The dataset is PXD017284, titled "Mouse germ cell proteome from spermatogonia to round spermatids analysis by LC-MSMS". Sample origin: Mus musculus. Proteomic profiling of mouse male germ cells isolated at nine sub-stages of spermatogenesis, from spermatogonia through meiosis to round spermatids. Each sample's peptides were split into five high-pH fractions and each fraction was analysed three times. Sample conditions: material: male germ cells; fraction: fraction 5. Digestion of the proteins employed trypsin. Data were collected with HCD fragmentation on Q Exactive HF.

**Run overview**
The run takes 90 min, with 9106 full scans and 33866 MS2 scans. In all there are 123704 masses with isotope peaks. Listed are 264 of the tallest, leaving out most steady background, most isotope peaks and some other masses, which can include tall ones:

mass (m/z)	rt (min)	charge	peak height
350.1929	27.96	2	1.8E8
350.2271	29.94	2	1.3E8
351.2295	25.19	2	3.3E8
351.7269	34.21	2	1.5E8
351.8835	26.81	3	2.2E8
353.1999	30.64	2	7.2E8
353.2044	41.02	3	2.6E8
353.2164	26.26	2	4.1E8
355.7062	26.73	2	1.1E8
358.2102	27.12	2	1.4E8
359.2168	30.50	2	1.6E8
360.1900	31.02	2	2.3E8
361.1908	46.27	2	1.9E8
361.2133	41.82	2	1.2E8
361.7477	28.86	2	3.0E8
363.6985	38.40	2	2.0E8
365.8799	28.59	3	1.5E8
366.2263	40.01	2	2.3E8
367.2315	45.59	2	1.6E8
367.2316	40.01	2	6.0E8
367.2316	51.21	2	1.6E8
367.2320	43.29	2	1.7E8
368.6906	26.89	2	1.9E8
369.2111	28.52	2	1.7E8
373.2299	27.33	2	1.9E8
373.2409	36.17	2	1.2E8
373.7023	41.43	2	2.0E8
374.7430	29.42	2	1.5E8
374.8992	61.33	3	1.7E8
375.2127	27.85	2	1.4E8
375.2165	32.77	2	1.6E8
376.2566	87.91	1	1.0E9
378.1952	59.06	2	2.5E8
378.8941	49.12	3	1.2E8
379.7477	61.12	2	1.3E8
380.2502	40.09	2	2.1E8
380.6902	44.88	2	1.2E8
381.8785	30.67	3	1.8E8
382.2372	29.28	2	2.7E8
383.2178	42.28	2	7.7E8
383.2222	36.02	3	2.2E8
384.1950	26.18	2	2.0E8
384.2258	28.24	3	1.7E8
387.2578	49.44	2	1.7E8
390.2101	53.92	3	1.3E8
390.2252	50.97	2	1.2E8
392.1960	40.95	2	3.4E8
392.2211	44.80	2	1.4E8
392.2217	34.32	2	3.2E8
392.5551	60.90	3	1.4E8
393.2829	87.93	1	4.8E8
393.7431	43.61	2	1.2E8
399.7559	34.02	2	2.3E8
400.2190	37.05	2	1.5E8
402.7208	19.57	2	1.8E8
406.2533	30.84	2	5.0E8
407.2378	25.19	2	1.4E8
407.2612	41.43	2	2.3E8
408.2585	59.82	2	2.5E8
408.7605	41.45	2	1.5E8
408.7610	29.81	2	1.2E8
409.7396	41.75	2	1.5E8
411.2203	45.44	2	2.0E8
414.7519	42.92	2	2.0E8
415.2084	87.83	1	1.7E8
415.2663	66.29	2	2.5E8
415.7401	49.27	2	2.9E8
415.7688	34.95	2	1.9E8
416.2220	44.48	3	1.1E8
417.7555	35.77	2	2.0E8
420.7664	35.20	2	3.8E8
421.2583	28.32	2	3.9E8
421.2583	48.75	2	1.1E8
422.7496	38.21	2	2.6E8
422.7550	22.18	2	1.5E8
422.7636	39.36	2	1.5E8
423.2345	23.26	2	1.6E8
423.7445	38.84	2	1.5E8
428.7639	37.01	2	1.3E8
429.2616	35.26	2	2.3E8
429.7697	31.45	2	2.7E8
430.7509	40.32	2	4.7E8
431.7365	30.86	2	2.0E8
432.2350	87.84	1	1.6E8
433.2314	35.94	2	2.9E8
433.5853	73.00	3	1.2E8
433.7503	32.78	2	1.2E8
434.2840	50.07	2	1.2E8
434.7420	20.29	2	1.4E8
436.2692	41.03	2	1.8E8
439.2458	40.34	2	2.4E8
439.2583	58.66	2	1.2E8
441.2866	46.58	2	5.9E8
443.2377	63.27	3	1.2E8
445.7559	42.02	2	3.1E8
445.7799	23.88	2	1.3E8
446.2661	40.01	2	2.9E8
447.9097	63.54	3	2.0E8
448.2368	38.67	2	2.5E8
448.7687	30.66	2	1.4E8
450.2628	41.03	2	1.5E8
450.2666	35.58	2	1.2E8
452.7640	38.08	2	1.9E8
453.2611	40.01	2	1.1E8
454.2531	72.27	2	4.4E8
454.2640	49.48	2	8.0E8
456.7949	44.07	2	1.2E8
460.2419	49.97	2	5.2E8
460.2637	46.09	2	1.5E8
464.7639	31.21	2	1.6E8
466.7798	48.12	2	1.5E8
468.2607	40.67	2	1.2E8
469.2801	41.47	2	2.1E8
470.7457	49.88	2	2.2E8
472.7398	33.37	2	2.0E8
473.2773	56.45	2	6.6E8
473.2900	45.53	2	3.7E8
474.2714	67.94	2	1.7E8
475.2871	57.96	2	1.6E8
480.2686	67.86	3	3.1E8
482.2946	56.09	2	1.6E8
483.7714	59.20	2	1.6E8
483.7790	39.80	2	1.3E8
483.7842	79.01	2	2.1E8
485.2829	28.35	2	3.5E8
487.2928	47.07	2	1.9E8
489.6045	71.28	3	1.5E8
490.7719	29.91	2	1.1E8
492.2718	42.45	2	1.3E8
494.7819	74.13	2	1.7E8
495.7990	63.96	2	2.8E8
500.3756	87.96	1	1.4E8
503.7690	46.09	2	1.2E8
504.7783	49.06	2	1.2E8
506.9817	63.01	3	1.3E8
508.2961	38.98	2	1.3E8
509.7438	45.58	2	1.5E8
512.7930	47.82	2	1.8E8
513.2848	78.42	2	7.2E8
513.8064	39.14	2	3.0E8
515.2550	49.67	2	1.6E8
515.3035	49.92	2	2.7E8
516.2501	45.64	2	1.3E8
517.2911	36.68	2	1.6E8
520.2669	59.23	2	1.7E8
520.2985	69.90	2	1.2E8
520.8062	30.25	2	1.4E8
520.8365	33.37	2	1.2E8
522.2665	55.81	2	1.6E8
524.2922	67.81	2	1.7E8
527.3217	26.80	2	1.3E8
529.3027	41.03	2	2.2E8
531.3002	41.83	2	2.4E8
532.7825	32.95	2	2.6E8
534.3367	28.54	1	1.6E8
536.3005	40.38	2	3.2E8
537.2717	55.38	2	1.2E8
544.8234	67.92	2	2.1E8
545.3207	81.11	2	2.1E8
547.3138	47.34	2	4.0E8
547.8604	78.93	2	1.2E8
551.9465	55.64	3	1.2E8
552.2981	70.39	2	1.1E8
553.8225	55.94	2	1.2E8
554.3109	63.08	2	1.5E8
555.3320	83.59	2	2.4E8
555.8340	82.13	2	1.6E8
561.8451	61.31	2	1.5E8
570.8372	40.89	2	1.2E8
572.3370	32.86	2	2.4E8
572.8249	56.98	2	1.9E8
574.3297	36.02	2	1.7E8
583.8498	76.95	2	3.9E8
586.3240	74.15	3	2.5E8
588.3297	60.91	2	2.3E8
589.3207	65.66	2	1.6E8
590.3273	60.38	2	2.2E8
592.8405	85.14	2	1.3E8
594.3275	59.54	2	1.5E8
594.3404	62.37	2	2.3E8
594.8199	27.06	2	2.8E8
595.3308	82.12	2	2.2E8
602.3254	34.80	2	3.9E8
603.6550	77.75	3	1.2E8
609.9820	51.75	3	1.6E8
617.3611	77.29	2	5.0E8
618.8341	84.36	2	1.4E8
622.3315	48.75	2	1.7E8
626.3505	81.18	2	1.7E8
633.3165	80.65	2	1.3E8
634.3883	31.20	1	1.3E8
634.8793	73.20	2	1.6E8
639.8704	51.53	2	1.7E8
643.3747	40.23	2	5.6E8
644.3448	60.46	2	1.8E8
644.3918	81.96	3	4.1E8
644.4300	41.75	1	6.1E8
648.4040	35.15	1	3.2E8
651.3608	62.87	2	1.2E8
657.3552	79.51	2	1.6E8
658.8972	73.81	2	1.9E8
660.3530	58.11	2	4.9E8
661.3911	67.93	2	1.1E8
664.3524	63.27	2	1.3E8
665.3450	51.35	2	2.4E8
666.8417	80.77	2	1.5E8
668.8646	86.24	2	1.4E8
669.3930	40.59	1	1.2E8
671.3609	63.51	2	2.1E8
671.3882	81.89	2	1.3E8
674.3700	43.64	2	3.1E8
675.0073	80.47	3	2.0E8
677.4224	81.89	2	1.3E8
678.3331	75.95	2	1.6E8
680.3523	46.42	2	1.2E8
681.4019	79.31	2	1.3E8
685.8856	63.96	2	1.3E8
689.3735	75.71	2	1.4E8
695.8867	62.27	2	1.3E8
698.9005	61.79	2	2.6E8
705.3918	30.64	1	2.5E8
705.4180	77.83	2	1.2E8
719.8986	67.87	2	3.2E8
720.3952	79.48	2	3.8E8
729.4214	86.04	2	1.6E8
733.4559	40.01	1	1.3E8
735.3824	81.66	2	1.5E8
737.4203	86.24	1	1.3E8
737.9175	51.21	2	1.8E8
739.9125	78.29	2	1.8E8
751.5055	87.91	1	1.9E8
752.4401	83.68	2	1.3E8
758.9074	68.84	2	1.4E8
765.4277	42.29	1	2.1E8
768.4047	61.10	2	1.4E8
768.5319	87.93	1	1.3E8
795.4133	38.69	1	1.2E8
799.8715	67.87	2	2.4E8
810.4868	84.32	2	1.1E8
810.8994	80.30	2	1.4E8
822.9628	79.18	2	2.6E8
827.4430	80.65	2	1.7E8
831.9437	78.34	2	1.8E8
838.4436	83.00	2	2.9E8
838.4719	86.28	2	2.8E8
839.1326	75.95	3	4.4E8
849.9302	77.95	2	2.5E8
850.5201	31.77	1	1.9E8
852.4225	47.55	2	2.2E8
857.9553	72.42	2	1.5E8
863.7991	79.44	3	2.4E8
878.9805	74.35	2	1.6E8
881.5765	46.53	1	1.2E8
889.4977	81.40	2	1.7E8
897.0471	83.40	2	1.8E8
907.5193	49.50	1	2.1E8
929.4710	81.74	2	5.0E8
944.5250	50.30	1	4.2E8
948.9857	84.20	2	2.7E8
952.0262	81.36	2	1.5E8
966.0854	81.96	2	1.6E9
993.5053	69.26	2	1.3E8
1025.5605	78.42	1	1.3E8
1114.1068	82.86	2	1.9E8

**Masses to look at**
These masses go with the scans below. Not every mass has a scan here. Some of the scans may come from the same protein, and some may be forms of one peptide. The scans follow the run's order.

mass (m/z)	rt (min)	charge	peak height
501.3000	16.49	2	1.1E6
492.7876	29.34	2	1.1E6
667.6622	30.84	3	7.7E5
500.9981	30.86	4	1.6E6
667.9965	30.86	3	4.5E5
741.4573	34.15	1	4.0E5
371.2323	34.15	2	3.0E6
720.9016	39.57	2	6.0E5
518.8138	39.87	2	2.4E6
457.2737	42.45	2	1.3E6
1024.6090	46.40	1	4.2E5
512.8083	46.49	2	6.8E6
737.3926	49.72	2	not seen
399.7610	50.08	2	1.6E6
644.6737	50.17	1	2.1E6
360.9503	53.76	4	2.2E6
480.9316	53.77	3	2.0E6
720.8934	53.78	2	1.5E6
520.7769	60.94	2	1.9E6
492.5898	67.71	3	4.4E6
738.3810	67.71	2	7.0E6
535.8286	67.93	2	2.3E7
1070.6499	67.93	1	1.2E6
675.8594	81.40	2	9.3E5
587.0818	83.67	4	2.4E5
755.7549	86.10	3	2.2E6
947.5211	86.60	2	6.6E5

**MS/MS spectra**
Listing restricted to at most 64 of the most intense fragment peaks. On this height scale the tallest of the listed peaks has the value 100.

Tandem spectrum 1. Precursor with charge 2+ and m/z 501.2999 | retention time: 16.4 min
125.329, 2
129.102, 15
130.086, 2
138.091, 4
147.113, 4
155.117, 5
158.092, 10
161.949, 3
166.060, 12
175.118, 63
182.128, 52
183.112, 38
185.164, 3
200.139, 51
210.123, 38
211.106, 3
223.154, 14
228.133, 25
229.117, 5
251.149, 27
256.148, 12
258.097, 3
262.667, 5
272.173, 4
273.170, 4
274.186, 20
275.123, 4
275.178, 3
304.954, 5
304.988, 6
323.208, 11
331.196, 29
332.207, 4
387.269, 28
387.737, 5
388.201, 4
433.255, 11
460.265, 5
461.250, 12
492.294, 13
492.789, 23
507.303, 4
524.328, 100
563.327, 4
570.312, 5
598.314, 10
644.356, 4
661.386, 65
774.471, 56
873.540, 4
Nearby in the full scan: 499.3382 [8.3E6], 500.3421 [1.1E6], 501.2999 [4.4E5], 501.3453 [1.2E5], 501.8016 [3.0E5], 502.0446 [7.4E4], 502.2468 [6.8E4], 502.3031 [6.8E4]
Leading candidate: QVIHHLVR (very strong)
Protein: Protein timeless homolog (Timeless, Q9R1X4)
Labelled peaks: 524.33 is y4, 661.39 is y5, 175.12 is y1, 774.47 is y6, 200.14 is a2, 210.12 is b2-H2O, 331.20 is y5++, 387.27 is y3, 251.15 is IH internal, 228.13 is b2, 492.79 is precursor-NH3++, 274.19 is y2, 223.15 is IH-CO internal, 492.29 is precursor-H2O++, 461.25 is b4-NH3, 323.21 is b3-H2O, 158.09 is y1-NH3, 460.27 is b4-H2O, 262.67 is y4++, 387.74 is y6++, 275.12 is HH internal, 507.30 is y4-NH3, 873.54 is y7, 644.36 is y5-NH3, 211.11 is b2-NH3

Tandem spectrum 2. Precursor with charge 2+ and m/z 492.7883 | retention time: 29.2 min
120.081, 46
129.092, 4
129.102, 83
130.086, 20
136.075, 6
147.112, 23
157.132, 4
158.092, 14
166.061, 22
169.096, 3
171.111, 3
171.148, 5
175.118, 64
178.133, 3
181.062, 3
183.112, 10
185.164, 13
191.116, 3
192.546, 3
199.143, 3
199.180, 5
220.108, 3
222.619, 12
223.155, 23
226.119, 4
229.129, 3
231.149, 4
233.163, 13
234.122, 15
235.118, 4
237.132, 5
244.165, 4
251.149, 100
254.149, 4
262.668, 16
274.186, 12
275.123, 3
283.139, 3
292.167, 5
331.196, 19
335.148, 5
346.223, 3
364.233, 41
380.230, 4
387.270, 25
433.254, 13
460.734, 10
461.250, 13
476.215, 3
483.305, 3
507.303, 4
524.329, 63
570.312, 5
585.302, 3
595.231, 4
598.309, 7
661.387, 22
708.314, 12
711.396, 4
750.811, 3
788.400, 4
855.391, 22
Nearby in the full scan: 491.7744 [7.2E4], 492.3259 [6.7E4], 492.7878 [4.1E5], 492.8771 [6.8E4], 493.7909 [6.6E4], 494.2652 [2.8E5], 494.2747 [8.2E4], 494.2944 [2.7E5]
Relative to scan 1, this peptide measures about 17.02 Da lighter. Recurring here: scan 1's y1, y2, y3, y4, y4++, y5 and y5++.
Leading candidate: [-17.0265]-QVIHHLVR (very strong)
Protein: Protein timeless homolog (Timeless, Q9R1X4)
Labelled peaks: 175.12 is y1, 524.33 is y4, 387.27 is y3, 661.39 is y5, 331.20 is y5++, 262.67 is y4++, 158.09 is y1-NH3, 461.25 is b4, 433.25 is a4, 274.19 is y2, 183.11 is a2, 598.31 is b5, 570.31 is a5, 507.30 is y4-NH3, 711.40 is b6

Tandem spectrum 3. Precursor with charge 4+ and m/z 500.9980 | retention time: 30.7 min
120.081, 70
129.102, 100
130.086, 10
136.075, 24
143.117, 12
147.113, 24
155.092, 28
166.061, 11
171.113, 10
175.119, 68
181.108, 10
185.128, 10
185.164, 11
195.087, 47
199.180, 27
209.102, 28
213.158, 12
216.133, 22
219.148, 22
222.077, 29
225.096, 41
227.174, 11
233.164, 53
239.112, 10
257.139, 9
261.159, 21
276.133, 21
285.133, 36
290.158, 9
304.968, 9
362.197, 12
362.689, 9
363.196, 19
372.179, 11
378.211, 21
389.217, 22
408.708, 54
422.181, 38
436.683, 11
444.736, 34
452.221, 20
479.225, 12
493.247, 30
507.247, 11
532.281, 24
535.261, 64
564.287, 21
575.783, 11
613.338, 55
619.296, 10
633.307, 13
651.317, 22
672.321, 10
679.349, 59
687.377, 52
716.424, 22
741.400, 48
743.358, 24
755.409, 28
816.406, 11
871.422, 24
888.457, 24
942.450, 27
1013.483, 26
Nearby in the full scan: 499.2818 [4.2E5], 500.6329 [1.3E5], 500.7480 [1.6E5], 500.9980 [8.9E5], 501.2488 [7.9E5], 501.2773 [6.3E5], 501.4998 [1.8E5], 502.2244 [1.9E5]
Leading candidate: HGLQGASLSHAAQAHLSC[+57.0215]R (very strong)
Protein: Transcription factor Gibbin (Ahdc1, Q6PAL7)
Labelled peaks: 175.12 is y1, 535.26 is y4, 195.09 is b2, 422.18 is y3, 493.25 is b5, 942.45 is y8, 1013.48 is y9, 871.42 is y7, 743.36 is y6, 651.32 is b7, 564.29 is b6, 633.31 is b7-H2O, 372.18 is y6++, 507.25 is y9++, 575.78 is y10++, 672.32 is y5, 619.30 is y11++, 290.16 is b3-H2O
Likely co-fragmented peptide: IFQIHTSR, charge 2, m/z 501.28; its peaks: 261.16 is b2, 363.20 is y3, 389.22 is b3, 613.34 is y5, 741.40 is y6

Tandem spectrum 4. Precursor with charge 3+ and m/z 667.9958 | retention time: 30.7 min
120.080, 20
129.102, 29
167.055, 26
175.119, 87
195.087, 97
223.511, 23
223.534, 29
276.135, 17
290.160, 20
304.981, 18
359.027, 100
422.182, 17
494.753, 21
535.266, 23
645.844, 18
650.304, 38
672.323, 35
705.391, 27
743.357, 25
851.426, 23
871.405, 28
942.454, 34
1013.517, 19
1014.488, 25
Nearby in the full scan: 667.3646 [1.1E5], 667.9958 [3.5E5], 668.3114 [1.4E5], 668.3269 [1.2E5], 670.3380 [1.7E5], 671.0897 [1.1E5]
Leading candidate: HGLQGASLSHAAQAHLSC[+57.0215]R picked at isotope +1 (very strong)
Protein: Transcription factor Gibbin (Ahdc1, Q6PAL7)
Labelled peaks: 195.09 is b2, 175.12 is y1, 672.32 is y5, 942.45 is y8, 871.41 is y7, 743.36 is y6, 535.27 is y4, 851.43 is b9, 494.75 is b10++, 290.16 is b3-H2O, 422.18 is y3

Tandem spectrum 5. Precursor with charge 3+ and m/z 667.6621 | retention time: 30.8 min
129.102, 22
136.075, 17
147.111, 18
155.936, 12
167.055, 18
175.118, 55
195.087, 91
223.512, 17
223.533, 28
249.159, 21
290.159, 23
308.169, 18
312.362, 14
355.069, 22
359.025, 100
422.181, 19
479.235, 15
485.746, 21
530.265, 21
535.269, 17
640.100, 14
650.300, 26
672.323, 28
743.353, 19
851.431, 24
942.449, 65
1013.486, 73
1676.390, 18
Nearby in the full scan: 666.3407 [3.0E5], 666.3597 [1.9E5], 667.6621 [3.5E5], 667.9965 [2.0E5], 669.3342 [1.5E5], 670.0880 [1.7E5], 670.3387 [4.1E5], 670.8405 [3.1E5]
Same neutral mass as scan 3, in a different charge state and at about the same time. Shared peaks include scan 3's b2, y1, y3, y4, y5, y6, y8 and y9.
Leading candidate: HGLQGASLSHAAQAHLSC[+57.0215]R (very strong)
Protein: Transcription factor Gibbin (Ahdc1, Q6PAL7)
Labelled peaks: 195.09 is b2, 1013.49 is y9, 942.45 is y8, 175.12 is y1, 672.32 is y5, 851.43 is b9, 290.16 is b3-H2O, 530.27 is b11++, 485.75 is b10-H2O++, 743.35 is y6, 422.18 is y3, 308.17 is b3, 535.27 is y4

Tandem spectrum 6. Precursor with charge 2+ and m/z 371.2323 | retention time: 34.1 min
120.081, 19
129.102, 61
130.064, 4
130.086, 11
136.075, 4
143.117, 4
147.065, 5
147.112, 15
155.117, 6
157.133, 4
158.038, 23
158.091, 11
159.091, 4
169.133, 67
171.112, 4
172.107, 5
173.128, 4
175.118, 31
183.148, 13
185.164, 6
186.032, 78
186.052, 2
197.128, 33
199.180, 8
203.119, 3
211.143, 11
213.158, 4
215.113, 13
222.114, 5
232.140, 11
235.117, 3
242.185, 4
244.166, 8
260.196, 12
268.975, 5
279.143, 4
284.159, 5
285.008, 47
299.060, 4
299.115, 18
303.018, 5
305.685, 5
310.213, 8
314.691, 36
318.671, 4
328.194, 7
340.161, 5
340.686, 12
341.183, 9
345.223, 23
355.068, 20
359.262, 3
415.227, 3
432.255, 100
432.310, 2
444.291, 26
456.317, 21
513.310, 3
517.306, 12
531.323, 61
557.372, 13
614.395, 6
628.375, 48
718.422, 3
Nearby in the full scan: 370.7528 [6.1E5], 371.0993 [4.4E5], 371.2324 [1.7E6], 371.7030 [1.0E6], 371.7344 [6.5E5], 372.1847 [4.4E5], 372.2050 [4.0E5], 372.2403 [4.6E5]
Leading candidate: IPVSLGR (very strong)
Protein: Transcription factor Gibbin (Ahdc1, Q6PAL7)
Labelled peaks: 432.26 is y4, 531.32 is y5, 628.38 is y6, 314.69 is y6++, 175.12 is y1, 345.22 is y3, 215.11 is y2-NH3, 183.15 is a2, 232.14 is y2, 211.14 is b2, 158.09 is y1-NH3, 310.21 is b3, 328.19 is y3-NH3, 305.69 is y6-H2O++, 284.16 is PVS internal, 415.23 is y4-NH3, 513.31 is y5-H2O

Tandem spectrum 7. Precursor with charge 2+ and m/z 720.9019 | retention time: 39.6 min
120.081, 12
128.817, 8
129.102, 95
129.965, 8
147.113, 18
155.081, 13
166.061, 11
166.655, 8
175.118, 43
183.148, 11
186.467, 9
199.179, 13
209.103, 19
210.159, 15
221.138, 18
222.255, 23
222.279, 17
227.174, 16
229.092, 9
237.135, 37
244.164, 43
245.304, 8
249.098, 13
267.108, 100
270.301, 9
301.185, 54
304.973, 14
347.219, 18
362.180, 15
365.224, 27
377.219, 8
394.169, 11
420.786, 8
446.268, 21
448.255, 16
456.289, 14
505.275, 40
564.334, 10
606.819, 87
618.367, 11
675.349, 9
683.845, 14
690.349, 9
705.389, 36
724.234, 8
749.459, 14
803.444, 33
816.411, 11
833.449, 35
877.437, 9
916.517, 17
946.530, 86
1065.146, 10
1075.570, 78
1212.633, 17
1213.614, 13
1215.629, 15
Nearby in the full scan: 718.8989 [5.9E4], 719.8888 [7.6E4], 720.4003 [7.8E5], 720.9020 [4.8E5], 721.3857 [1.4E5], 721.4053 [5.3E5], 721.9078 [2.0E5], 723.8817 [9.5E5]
Leading candidate: KVHELQSLGFGPK picked at isotope +1 (very strong)
Protein: E3 ubiquitin-protein ligase RNF31 (Rnf31, Q924T7)
Labelled peaks: 267.11 is HE internal, 129.10 is y1-H2O, 606.82 is y11++, 946.53 is y9, 1075.57 is y10, 301.19 is y3, 244.16 is y2, 505.28 is y5, 237.14 is VH internal, 705.39 is y7, 833.45 is y8, 365.22 is b3, 347.22 is b3-H2O, 147.11 is y1, 1212.63 is y11, 448.26 is y4, 210.16 is b2-H2O, 155.08 is GP internal, 249.10 is HE-H2O internal, 120.08 is imm(F), 618.37 is y6, 816.41 is y8-NH3

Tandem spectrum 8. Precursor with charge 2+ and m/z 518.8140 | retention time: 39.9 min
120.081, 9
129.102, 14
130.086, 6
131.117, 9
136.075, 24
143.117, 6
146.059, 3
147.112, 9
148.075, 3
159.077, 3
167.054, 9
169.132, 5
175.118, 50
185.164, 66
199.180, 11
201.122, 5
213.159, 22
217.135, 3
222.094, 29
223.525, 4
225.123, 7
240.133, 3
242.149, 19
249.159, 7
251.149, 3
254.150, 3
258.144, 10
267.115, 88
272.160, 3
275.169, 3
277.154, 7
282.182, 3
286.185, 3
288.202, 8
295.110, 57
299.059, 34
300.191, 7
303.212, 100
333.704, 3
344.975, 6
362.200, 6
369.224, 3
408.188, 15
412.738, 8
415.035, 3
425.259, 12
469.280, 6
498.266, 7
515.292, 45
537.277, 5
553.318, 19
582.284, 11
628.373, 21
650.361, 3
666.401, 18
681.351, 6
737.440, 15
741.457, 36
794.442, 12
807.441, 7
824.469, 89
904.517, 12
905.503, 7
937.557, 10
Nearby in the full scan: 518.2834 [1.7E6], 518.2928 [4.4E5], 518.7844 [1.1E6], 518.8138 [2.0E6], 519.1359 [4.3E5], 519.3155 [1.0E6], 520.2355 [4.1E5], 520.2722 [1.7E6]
Leading candidate: VLSALQHLR (very strong)
Protein: F-box and leucine-rich repeat protein 18 (Fbxl18, E9PYR1)
Labelled peaks: 824.47 is y7, 185.16 is a2, 175.12 is y1, 213.16 is b2, 553.32 is y4, 666.40 is y5, 737.44 is y6, 425.26 is y3, 937.56 is y8, 412.74 is y7++, 288.20 is y2, 807.44 is y7-NH3, 300.19 is b3, 469.28 is y8++, 369.22 is y6++, 282.18 is b3-H2O, 333.70 is y5++, 254.15 is LSA-H2O internal, 272.16 is LSA internal

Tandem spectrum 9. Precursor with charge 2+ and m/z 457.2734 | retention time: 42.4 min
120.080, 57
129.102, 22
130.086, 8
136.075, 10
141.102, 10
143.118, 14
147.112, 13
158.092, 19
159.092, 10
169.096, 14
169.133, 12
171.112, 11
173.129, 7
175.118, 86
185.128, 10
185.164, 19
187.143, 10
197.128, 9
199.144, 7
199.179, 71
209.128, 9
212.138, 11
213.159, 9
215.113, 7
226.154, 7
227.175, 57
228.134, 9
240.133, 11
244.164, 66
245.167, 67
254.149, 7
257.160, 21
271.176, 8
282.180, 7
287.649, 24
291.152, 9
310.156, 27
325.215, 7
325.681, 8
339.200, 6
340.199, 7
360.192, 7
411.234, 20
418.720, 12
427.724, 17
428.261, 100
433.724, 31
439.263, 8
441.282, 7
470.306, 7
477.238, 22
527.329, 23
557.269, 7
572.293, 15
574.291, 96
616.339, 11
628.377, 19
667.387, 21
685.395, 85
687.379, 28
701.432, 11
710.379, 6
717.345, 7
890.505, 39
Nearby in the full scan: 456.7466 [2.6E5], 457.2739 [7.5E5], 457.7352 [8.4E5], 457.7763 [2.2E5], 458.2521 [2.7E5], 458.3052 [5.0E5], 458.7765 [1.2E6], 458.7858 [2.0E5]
Leading candidate: LLLPGTGSR (strong)
Protein: Mitochondrial mRNA pseudouridine synthase Rpusd3 (Rpusd3, Q14AI6)
Labelled peaks: 574.29 is y6, 175.12 is y1, 199.18 is a2, 227.18 is b2, 687.38 is y7, 287.65 is y6++, 477.24 is y5, 158.09 is y1-NH3, 557.27 is y6-NH3

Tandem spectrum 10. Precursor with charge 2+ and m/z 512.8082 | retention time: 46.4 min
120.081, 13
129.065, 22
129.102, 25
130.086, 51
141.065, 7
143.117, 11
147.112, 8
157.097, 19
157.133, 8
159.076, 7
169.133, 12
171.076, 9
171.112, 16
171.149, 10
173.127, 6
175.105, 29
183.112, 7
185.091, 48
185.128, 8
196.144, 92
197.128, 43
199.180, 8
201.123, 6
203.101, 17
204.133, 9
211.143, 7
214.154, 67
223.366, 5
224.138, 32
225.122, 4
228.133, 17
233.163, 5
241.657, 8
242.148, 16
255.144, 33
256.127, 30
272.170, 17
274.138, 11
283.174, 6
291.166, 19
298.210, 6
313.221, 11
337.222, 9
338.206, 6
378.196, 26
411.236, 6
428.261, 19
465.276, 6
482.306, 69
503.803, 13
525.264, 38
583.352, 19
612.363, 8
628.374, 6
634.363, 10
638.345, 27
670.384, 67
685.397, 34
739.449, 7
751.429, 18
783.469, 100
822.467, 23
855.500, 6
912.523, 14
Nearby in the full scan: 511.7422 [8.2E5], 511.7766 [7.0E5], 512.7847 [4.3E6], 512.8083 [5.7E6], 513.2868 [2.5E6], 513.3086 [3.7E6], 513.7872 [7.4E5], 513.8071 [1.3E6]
Leading candidate: QILSTPLPR (very strong)
Protein: Protein timeless homolog (Timeless, Q9R1X4)
Labelled peaks: 783.47 is y7, 482.31 is y4, 670.38 is y6, 214.15 is a2, 255.14 is y2-NH3, 224.14 is b2-H2O, 583.35 is y5, 272.17 is y2, 242.15 is b2, 503.80 is precursor-H2O++, 337.22 is b3-H2O, 241.66 is y4++, 338.21 is b3-NH3, 465.28 is y4-NH3, 283.17 is y5-H2O++, 225.12 is b2-NH3
Likely co-fragmented peptide: TTALIFSSGK, charge 2, m/z 512.78; its peaks: 147.11 is y1, 203.10 is b2, 204.13 is y2, 274.14 is b3, 291.17 is y3, 378.20 is y4, 525.26 is y5, 638.35 is y6, 751.43 is y7, 822.47 is y8

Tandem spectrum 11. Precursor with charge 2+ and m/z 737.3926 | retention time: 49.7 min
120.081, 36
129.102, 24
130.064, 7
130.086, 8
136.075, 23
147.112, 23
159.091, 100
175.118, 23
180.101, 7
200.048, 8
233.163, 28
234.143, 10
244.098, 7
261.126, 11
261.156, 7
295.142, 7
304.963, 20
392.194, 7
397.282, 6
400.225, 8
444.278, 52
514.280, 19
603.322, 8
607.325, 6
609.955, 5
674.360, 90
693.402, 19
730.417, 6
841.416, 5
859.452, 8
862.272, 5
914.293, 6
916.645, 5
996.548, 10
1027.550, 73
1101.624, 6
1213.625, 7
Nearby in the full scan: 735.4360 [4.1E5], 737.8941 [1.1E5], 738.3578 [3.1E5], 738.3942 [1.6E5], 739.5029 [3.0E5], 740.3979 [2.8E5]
Leading candidate: FLWPAETTKPQR (very strong)
Protein: Mitochondrial mRNA pseudouridine synthase Rpusd3 (Rpusd3, Q14AI6)
Labelled peaks: 159.09 is imm(W), 1027.55 is y9, 120.08 is imm(F), 233.16 is a2, 175.12 is y1, 514.28 is y9++, 400.23 is y3, 859.45 is y7, 261.16 is b2, 1213.63 is y10, 730.42 is y6, 607.33 is y10++

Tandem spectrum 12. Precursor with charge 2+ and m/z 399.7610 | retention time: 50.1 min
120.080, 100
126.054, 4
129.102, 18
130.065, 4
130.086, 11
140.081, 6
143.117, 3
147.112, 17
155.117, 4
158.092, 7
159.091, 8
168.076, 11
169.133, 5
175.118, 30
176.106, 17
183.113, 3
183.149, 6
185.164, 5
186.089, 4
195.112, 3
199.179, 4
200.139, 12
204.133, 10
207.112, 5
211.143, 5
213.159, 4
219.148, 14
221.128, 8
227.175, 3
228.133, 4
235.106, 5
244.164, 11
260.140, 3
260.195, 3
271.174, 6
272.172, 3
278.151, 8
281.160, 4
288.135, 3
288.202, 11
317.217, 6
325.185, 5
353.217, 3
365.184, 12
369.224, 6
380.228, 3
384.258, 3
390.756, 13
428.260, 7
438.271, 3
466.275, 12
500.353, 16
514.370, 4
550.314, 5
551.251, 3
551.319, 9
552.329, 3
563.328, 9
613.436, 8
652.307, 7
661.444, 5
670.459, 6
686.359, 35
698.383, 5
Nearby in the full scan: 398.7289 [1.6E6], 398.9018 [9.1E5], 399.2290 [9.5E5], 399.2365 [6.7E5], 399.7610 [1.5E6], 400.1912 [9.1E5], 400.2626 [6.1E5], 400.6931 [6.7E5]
Leading candidate: QGLVLLR (very strong)
Protein: Protein FAM234B (Fam234b, Q8BYI8)
Labelled peaks: 175.12 is y1, 500.35 is y4, 390.76 is precursor-H2O++, 168.08 is b2-H2O, 288.20 is y2, 613.44 is y5, 158.09 is a2, 271.17 is a3, 670.46 is y6, 186.09 is b2, 281.16 is b3-H2O, 384.26 is y3-NH3, 380.23 is b4-H2O
Likely co-fragmented peptide: NLPLPPPPPPR, charge 3, m/z 398.90; its peaks: 228.13 is b2, 272.17 is y2, 325.19 is b3, 369.22 is y3, 438.27 is b4, 466.28 is y4, 563.33 is y5

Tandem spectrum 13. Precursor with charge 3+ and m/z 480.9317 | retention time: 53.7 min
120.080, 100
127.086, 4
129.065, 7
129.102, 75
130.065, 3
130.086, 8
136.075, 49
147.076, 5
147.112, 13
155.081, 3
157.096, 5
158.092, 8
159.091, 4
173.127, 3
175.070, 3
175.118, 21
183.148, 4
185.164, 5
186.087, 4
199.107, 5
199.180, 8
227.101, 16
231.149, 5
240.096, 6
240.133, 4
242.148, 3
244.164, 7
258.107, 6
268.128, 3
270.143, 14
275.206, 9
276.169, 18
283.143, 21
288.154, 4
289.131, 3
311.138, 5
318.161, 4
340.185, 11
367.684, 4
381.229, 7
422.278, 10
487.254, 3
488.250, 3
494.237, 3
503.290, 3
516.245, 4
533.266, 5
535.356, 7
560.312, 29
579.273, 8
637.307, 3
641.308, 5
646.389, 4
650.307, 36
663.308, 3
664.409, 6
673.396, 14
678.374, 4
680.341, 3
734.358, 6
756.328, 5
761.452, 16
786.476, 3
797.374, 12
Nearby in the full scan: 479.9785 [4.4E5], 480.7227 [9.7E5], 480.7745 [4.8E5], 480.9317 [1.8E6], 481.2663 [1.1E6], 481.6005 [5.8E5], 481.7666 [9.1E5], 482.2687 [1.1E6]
Leading candidate: FKEQFPEIFKK (very strong)
Protein: MCG1035416 (mCG_1035416, A0ABJ3HKR0)
Labelled peaks: 120.08 is imm(F), 129.10 is y1-H2O, 276.17 is b2, 761.45 is y6, 147.11 is y1, 340.19 is PEI internal, 422.28 is y3, 275.21 is y2, 130.09 is y1-NH3, 535.36 is y4, 381.23 is y6++, 533.27 is b4, 516.25 is b4-NH3, 646.39 is y5-H2O, 487.25 is FPEI internal, 663.31 is b5-NH3, 680.34 is b5

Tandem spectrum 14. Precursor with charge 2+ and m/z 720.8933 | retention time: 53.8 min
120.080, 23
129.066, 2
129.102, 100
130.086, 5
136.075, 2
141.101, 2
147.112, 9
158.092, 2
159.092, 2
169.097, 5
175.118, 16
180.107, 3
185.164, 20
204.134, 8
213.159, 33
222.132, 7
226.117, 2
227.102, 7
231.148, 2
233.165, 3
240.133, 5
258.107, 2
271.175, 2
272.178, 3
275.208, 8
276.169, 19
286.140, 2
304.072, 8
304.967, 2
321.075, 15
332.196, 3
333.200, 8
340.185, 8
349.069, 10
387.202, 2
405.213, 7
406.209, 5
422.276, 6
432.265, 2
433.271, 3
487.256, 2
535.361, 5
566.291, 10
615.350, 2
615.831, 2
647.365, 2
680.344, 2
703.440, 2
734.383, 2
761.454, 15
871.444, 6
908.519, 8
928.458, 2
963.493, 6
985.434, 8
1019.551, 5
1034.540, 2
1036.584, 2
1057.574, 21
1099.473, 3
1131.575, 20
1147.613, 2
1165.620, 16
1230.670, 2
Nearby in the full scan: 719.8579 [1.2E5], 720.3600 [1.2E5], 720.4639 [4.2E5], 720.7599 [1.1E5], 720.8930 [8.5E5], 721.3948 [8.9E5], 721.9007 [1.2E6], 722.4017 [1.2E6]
The same neutral mass as scan 13, in a different charge state and at about the same time. Recurring here: scan 13's b2, b5, y1, y2, y3, y4 and y6.
Leading candidate: FKEQFPEIFKK (very strong)
Protein: MCG1035416 (mCG_1035416, A0ABJ3HKR0)
Labelled peaks: 129.10 is y1-H2O, 120.08 is imm(F), 276.17 is b2, 1165.62 is y9, 761.45 is y6, 147.11 is y1, 908.52 is y7, 275.21 is y2, 340.19 is PEI internal, 405.21 is b3, 422.28 is y3, 1019.55 is y8-NH3, 535.36 is y4, 130.09 is y1-NH3, 1036.58 is y8, 647.37 is y10++, 487.26 is FPEI internal, 1147.61 is y9-H2O, 615.35 is PEIFK internal, 680.34 is b5, 387.20 is b3-H2O

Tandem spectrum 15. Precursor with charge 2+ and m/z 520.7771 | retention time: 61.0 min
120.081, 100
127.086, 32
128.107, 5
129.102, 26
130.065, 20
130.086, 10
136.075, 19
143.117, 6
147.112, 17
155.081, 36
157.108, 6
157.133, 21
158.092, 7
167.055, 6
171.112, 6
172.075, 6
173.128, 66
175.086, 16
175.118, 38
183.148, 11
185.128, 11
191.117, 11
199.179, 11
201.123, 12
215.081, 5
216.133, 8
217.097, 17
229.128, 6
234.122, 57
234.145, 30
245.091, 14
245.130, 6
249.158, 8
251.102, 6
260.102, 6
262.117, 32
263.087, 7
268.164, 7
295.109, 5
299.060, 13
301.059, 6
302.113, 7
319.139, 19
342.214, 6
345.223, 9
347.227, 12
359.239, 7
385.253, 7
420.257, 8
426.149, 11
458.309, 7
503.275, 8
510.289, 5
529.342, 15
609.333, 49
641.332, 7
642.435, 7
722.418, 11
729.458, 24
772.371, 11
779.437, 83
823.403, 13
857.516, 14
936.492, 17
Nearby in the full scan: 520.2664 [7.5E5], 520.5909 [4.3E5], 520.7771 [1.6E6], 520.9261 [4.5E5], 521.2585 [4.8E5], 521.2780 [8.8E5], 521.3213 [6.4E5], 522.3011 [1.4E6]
Leading candidate: NFGISYLAR (very strong)
Protein: TBC1 domain family member 25 (Tbc1d25, A1A5B6)
Labelled peaks: 120.08 is imm(F), 779.44 is y7, 173.13 is IS-CO internal, 234.12 is a2, 609.33 is y5, 175.12 is y1, 262.12 is b2, 136.08 is imm(Y), 319.14 is b3, 245.09 is b2-NH3, 201.12 is IS internal, 722.42 is y6, 302.11 is b3-NH3, 359.24 is y3, 158.09 is y1-NH3, 157.11 is y1-H2O, 229.13 is y2-NH3, 251.10 is SY internal, 143.12 is GI-CO internal, 171.11 is GI internal, 342.21 is y3-NH3
Likely co-fragmented peptide: ALQSLALGLR, charge 2, m/z 521.32; its peaks: 185.13 is b2, 345.22 is y3, 458.31 is y4, 529.34 is y5, 729.46 is y7, 857.52 is y8

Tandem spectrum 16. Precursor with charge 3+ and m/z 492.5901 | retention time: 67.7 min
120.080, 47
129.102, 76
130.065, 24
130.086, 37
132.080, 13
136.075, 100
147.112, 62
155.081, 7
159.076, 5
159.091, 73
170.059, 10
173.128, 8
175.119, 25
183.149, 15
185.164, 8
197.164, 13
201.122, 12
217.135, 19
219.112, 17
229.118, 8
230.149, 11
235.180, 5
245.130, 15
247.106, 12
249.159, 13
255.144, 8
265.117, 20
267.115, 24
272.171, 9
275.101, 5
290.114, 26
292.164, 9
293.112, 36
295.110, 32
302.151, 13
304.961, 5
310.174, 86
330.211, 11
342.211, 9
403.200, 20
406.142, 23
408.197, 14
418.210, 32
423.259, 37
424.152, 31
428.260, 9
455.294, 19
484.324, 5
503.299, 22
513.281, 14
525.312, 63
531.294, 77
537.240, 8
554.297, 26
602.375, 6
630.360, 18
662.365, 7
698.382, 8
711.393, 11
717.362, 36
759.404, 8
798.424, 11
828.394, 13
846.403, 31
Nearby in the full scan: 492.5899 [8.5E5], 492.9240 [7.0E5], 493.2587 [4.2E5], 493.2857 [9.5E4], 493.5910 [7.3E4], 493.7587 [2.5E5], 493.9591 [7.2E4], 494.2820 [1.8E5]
Leading candidate: KTGMLVEYMLYK (very strong)
Protein: MCG1035416 (mCG_1035416, A0ABJ3HKR0)
Labelled peaks: 136.08 is imm(Y), 310.17 is y2, 531.29 is b5, 129.10 is y1-H2O, 147.11 is y1, 423.26 is y3, 130.09 is y1-NH3, 717.36 is y5, 418.21 is b4, 846.40 is y6, 424.15 is EYM internal, 554.30 is y4, 290.11 is TGM internal, 406.14 is EYM-H2O internal, 503.30 is a5, 403.20 is TGML internal, 630.36 is b6, 513.28 is b5-H2O, 828.39 is y6-H2O, 302.15 is GML internal, 230.15 is b2, 292.16 is y2-H2O, 759.40 is b7

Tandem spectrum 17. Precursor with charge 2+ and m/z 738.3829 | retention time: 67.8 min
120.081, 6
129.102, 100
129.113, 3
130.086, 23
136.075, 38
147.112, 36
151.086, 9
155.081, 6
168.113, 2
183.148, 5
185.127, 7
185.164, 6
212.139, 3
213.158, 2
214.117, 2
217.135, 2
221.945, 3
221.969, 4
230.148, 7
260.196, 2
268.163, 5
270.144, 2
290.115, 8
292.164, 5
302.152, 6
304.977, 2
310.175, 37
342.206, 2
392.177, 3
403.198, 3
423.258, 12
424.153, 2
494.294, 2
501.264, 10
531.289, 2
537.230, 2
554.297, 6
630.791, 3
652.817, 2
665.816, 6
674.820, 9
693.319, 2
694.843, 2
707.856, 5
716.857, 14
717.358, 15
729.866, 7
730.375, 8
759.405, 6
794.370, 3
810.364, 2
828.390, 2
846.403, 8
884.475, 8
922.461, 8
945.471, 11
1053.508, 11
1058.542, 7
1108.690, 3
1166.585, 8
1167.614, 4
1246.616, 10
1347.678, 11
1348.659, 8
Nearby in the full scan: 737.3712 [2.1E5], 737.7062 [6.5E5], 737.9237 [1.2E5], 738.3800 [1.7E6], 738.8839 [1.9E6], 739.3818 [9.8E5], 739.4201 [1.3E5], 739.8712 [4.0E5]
The same neutral mass as scan 16, in a different charge state and at about the same time. Recurring here: scan 16's b5, b7, y1, y2, y3, y4, y5 and y6.
Leading candidate: KTGMLVEYMLYK (very strong)
Protein: MCG1035416 (mCG_1035416, A0ABJ3HKR0)
Labelled peaks: 129.10 is y1-H2O, 136.08 is imm(Y), 310.18 is y2, 147.11 is y1, 130.09 is y1-NH3, 717.36 is y5, 423.26 is y3, 945.47 is y7, 1053.51 is b9, 1347.68 is y11, 1246.62 is y10, 290.12 is TGM internal, 846.40 is y6, 1166.59 is b10, 922.46 is b8, 230.15 is b2, 729.87 is precursor-NH3++, 1058.54 is y8, 554.30 is y4, 759.41 is b7, 665.82 is y11-NH3++, 302.15 is GML internal, 185.16 is LV-CO internal, 292.16 is y2-H2O, 212.14 is b2-H2O, 403.20 is TGML internal, 392.18 is VEY internal, 828.39 is y6-H2O, 424.15 is EYM internal, 213.16 is LV internal, 531.29 is b5, 270.14 is b3-NH3

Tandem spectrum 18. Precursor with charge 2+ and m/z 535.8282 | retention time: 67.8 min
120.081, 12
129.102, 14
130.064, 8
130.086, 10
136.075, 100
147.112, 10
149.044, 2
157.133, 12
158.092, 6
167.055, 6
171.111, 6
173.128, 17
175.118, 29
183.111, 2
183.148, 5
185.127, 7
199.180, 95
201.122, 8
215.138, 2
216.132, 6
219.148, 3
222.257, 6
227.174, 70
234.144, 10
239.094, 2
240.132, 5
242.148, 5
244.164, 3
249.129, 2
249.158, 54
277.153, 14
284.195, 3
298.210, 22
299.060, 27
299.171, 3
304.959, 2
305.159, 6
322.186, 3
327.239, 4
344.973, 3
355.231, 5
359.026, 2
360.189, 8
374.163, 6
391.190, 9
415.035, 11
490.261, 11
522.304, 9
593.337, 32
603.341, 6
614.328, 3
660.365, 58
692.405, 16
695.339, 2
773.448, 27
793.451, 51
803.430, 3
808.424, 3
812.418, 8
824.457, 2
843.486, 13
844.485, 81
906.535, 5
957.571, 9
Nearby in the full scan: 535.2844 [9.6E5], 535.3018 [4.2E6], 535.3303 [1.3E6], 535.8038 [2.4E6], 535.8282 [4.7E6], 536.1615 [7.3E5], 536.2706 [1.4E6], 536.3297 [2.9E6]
Leading candidate: LLALGLVSER (very strong)
Protein: Protein timeless homolog (Timeless, Q9R1X4)
Labelled peaks: 199.18 is a2, 844.49 is y8, 227.17 is b2, 660.37 is y6, 175.12 is y1, 773.45 is y7, 298.21 is b3, 157.13 is LA-CO internal, 490.26 is y4, 957.57 is y9, 391.19 is y3, 185.13 is LA internal, 374.16 is y3-NH3, 171.11 is LG internal, 158.09 is y1-NH3, 603.34 is y5, 355.23 is LALG internal, 242.15 is ALG internal, 284.20 is LGL internal

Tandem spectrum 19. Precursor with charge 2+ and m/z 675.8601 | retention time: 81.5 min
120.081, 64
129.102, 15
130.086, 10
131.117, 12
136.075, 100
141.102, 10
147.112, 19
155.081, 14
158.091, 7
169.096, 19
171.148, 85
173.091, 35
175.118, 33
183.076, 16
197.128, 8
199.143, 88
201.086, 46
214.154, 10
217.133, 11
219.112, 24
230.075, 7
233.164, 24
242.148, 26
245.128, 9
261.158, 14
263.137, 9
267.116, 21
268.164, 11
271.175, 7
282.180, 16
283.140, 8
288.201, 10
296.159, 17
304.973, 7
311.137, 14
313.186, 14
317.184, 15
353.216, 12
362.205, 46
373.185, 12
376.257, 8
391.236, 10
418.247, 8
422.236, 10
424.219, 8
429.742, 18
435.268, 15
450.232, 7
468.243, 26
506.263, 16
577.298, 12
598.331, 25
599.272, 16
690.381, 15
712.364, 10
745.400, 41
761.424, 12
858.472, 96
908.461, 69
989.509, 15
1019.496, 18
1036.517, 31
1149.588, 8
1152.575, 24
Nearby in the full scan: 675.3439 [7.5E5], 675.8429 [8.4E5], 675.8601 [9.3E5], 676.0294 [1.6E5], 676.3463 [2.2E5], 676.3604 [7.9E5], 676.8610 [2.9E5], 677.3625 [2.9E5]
Leading candidate: VVYMPALADMLK (very strong)
Protein: F-box and leucine-rich repeat protein 18 (Fbxl18, E9PYR1)
Labelled peaks: 136.08 is imm(Y), 858.47 is y8, 199.14 is b2, 171.15 is a2, 362.21 is b3, 468.24 is PALAD internal, 1152.58 is y10, 147.11 is y1, 429.74 is y8++, 506.26 is y4, 282.18 is PAL internal, 690.38 is y6, 989.51 is y9, 129.10 is y1-H2O, 577.30 is y5, 761.42 is y7, 353.22 is PALA internal, 130.09 is y1-NH3, 391.24 is y3

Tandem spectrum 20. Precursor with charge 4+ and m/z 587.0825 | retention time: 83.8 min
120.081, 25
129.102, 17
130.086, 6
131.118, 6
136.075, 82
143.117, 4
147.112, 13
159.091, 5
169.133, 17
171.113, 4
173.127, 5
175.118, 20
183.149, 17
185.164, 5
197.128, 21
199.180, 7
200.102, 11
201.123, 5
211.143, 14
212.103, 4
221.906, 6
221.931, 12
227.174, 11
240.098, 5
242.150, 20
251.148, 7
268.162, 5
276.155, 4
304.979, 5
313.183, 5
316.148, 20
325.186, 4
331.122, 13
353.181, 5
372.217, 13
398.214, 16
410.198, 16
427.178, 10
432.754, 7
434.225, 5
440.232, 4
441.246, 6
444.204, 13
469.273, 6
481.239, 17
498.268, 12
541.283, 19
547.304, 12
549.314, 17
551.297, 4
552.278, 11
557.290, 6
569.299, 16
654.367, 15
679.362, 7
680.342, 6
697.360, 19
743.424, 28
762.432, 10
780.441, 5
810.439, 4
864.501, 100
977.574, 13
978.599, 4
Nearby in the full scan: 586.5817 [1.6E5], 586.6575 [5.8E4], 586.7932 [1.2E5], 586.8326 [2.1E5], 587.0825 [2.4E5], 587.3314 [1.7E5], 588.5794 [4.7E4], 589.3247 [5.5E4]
Leading candidate: QQLGAAQILQSDLLPILTQHR picked at isotope +2 (very strong)
Protein: Protein timeless homolog (Timeless, Q9R1X4)
Labelled peaks: 864.50 is y7, 175.12 is y1, 242.15 is LGA internal, 316.15 is SDL internal, 697.36 is b7, 541.28 is y4, 481.24 is b5-NH3, 410.20 is b4-NH3, 569.30 is b6, 654.37 is y5, 444.20 is LQSD internal, 331.12 is QSD internal, 977.57 is y8, 498.27 is b5, 552.28 is b6-NH3, 200.10 is GAA internal, 432.75 is y7++, 680.34 is b7-NH3, 353.18 is b3-NH3, 240.10 is b2-NH3, 440.23 is y3, 810.44 is b8, 551.30 is b6-H2O

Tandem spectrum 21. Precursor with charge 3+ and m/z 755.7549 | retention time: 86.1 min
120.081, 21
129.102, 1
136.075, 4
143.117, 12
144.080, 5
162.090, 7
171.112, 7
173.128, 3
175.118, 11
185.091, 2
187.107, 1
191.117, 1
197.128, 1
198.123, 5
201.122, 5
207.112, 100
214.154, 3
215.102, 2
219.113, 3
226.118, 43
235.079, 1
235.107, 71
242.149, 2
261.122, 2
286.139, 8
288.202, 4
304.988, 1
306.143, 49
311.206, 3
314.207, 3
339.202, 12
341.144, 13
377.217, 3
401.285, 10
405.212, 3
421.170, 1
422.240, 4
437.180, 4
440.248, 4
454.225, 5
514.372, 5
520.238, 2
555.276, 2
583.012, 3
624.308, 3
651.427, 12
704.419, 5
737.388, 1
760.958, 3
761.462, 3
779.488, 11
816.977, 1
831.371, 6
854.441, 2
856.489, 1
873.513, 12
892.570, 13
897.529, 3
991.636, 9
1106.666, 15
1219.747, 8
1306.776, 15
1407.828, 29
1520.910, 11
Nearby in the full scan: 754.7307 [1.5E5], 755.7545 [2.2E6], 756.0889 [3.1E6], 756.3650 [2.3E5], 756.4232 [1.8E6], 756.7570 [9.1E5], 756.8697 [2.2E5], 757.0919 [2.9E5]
Leading candidate: SFAVDPQITSLDVLQHILIR (very strong)
Protein: TBC1 domain family member 25 (Tbc1d25, A1A5B6)
Labelled peaks: 207.11 is a2, 235.11 is b2, 306.14 is b3, 226.12 is PQ internal, 1407.83 is y12, 120.08 is imm(F), 1106.67 is y9, 1306.78 is y11, 341.14 is DPQ internal, 892.57 is y7, 143.12 is AV-CO internal, 873.51 is y15++, 339.20 is PQI internal, 651.43 is y5, 175.12 is y1, 1520.91 is y13, 779.49 is y6, 401.29 is y3, 991.64 is y8, 1219.75 is y10, 286.14 is AVD internal, 171.11 is AV internal, 454.23 is DPQI internal, 514.37 is y4, 704.42 is y12++, 201.12 is SL internal, 198.12 is PQ-CO internal, 288.20 is y2, 440.25 is PQIT internal, 173.13 is SL-CO internal, 405.21 is b4, 761.46 is y13++ iso1, 760.96 is y13++, 377.22 is a4, 214.15 is QI-CO internal, 219.11 is FA internal, 242.15 is QI internal, 520.24 is b5, 215.10 is VD internal, 191.12 is FA-CO internal, 187.11 is VD-CO internal

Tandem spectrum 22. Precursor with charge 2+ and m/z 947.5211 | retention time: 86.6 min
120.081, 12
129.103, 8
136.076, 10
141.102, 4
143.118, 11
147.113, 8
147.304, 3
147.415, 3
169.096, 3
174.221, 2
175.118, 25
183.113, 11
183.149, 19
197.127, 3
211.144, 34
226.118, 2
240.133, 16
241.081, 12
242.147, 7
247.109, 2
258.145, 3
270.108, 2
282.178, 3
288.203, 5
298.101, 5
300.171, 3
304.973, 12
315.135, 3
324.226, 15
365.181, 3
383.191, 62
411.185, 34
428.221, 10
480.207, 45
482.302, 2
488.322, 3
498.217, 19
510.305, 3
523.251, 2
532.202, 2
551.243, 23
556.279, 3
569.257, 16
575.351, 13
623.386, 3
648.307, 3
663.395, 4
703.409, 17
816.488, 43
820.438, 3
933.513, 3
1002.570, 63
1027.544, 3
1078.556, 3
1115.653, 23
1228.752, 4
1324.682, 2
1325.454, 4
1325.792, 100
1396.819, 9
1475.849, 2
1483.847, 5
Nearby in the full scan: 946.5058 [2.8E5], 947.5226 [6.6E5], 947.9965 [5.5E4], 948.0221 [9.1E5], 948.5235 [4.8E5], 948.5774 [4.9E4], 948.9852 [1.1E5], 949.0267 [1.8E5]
Leading candidate: [-17.0265]-QEGLSAPLLWLQSSLIR (very strong)
Protein: Protein timeless homolog (Timeless, Q9R1X4)
Labelled peaks: 1325.79 is y11, 1002.57 is y8, 383.19 is a4, 480.21 is b5-H2O, 816.49 is y7, 411.19 is b4, 211.14 is PL internal, 175.12 is y1, 1115.65 is y9, 551.24 is b6-H2O, 183.15 is PL-CO internal, 498.22 is b5, 703.41 is y6, 240.13 is GLS-H2O internal, 569.26 is b6, 324.23 is PLL internal, 575.35 is y5, 241.08 is b2, 1396.82 is y12, 242.15 is LQ internal, 288.20 is y2, 298.10 is b3, 1483.85 is y13, 141.10 is AP-CO internal, 1228.75 is y10, 663.40 is y11++, 488.32 is y4, 510.31 is PLLW internal, 258.15 is GLS internal, 282.18 is APL internal, 623.39 is PLLWL internal, 300.17 is LW internal, 1078.56 is b10, 648.31 is b7-H2O, 169.10 is AP internal, 270.11 is a3

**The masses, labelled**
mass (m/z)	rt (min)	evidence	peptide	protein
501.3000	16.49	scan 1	QVIHHLVR	Timeless
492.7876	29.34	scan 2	[-17.0265]-QVIHHLVR	Timeless
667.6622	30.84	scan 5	HGLQGASLSHAAQAHLSC[+57.0215]R	Ahdc1
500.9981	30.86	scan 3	HGLQGASLSHAAQAHLSC[+57.0215]R	Ahdc1
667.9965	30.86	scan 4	HGLQGASLSHAAQAHLSC[+57.0215]R picked at isotope +1	Ahdc1
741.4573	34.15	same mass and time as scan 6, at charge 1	IPVSLGR	Ahdc1
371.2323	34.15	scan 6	IPVSLGR	Ahdc1
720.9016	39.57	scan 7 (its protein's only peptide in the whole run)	KVHELQSLGFGPK picked at isotope +1	Rnf31 (rests on one peptide)
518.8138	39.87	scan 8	VLSALQHLR	Fbxl18
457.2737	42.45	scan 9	LLLPGTGSR	Rpusd3
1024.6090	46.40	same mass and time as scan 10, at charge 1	QILSTPLPR	Timeless
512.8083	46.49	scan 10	QILSTPLPR	Timeless
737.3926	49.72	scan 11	FLWPAETTKPQR	Rpusd3
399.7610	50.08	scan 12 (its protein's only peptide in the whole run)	QGLVLLR	Fam234b (rests on one peptide)
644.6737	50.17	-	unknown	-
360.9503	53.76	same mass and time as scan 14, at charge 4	FKEQFPEIFKK	MCG1035416 (A0ABJ3HKR0)
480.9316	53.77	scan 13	FKEQFPEIFKK	MCG1035416 (A0ABJ3HKR0)
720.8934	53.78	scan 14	FKEQFPEIFKK	MCG1035416 (A0ABJ3HKR0)
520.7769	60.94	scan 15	NFGISYLAR	Tbc1d25
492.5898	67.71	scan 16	KTGMLVEYMLYK	MCG1035416 (A0ABJ3HKR0)
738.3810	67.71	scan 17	KTGMLVEYMLYK	MCG1035416 (A0ABJ3HKR0)
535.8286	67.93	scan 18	LLALGLVSER	Timeless
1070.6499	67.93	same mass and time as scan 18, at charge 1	LLALGLVSER	Timeless
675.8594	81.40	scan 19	VVYMPALADMLK	Fbxl18
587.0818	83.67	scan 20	QQLGAAQILQSDLLPILTQHR picked at isotope +2	Timeless
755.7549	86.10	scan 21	SFAVDPQITSLDVLQHILIR	Tbc1d25
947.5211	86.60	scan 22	[-17.0265]-QEGLSAPLLWLQSSLIR	Timeless

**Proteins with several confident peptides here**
- Scans 1, 2, 10, 18, 20 and 22: 5 peptides of Protein timeless homolog (Timeless, Q9R1X4). These scans cover residues 53-73, 644-652, 856-863, 926-935 and 1009-1025 of its 1197 residues.
- Scans 3, 4, 5 and 6: 2 peptides of Transcription factor Gibbin (Ahdc1, Q6PAL7). These scans cover residues 478-484 and 1420-1438 of its 1594 residues.
- Scans 8 and 19: 2 peptides of F-box and leucine-rich repeat protein 18 (Fbxl18, E9PYR1). These scans cover residues 192-200 and 627-638 of its 771 residues.
- Scans 9 and 11: 2 peptides of Mitochondrial mRNA pseudouridine synthase Rpusd3 (Rpusd3, Q14AI6). These scans cover residues 269-280 and 310-318 of its 344 residues.
- Scans 13, 14, 16 and 17: 2 peptides of MCG1035416 (mCG_1035416, A0ABJ3HKR0). These scans cover residues 109-120 and 140-150 of its 340 residues.
- Scans 15 and 21: 2 peptides of TBC1 domain family member 25 (Tbc1d25, A1A5B6). These scans cover residues 107-126 and 135-143 of its 742 residues.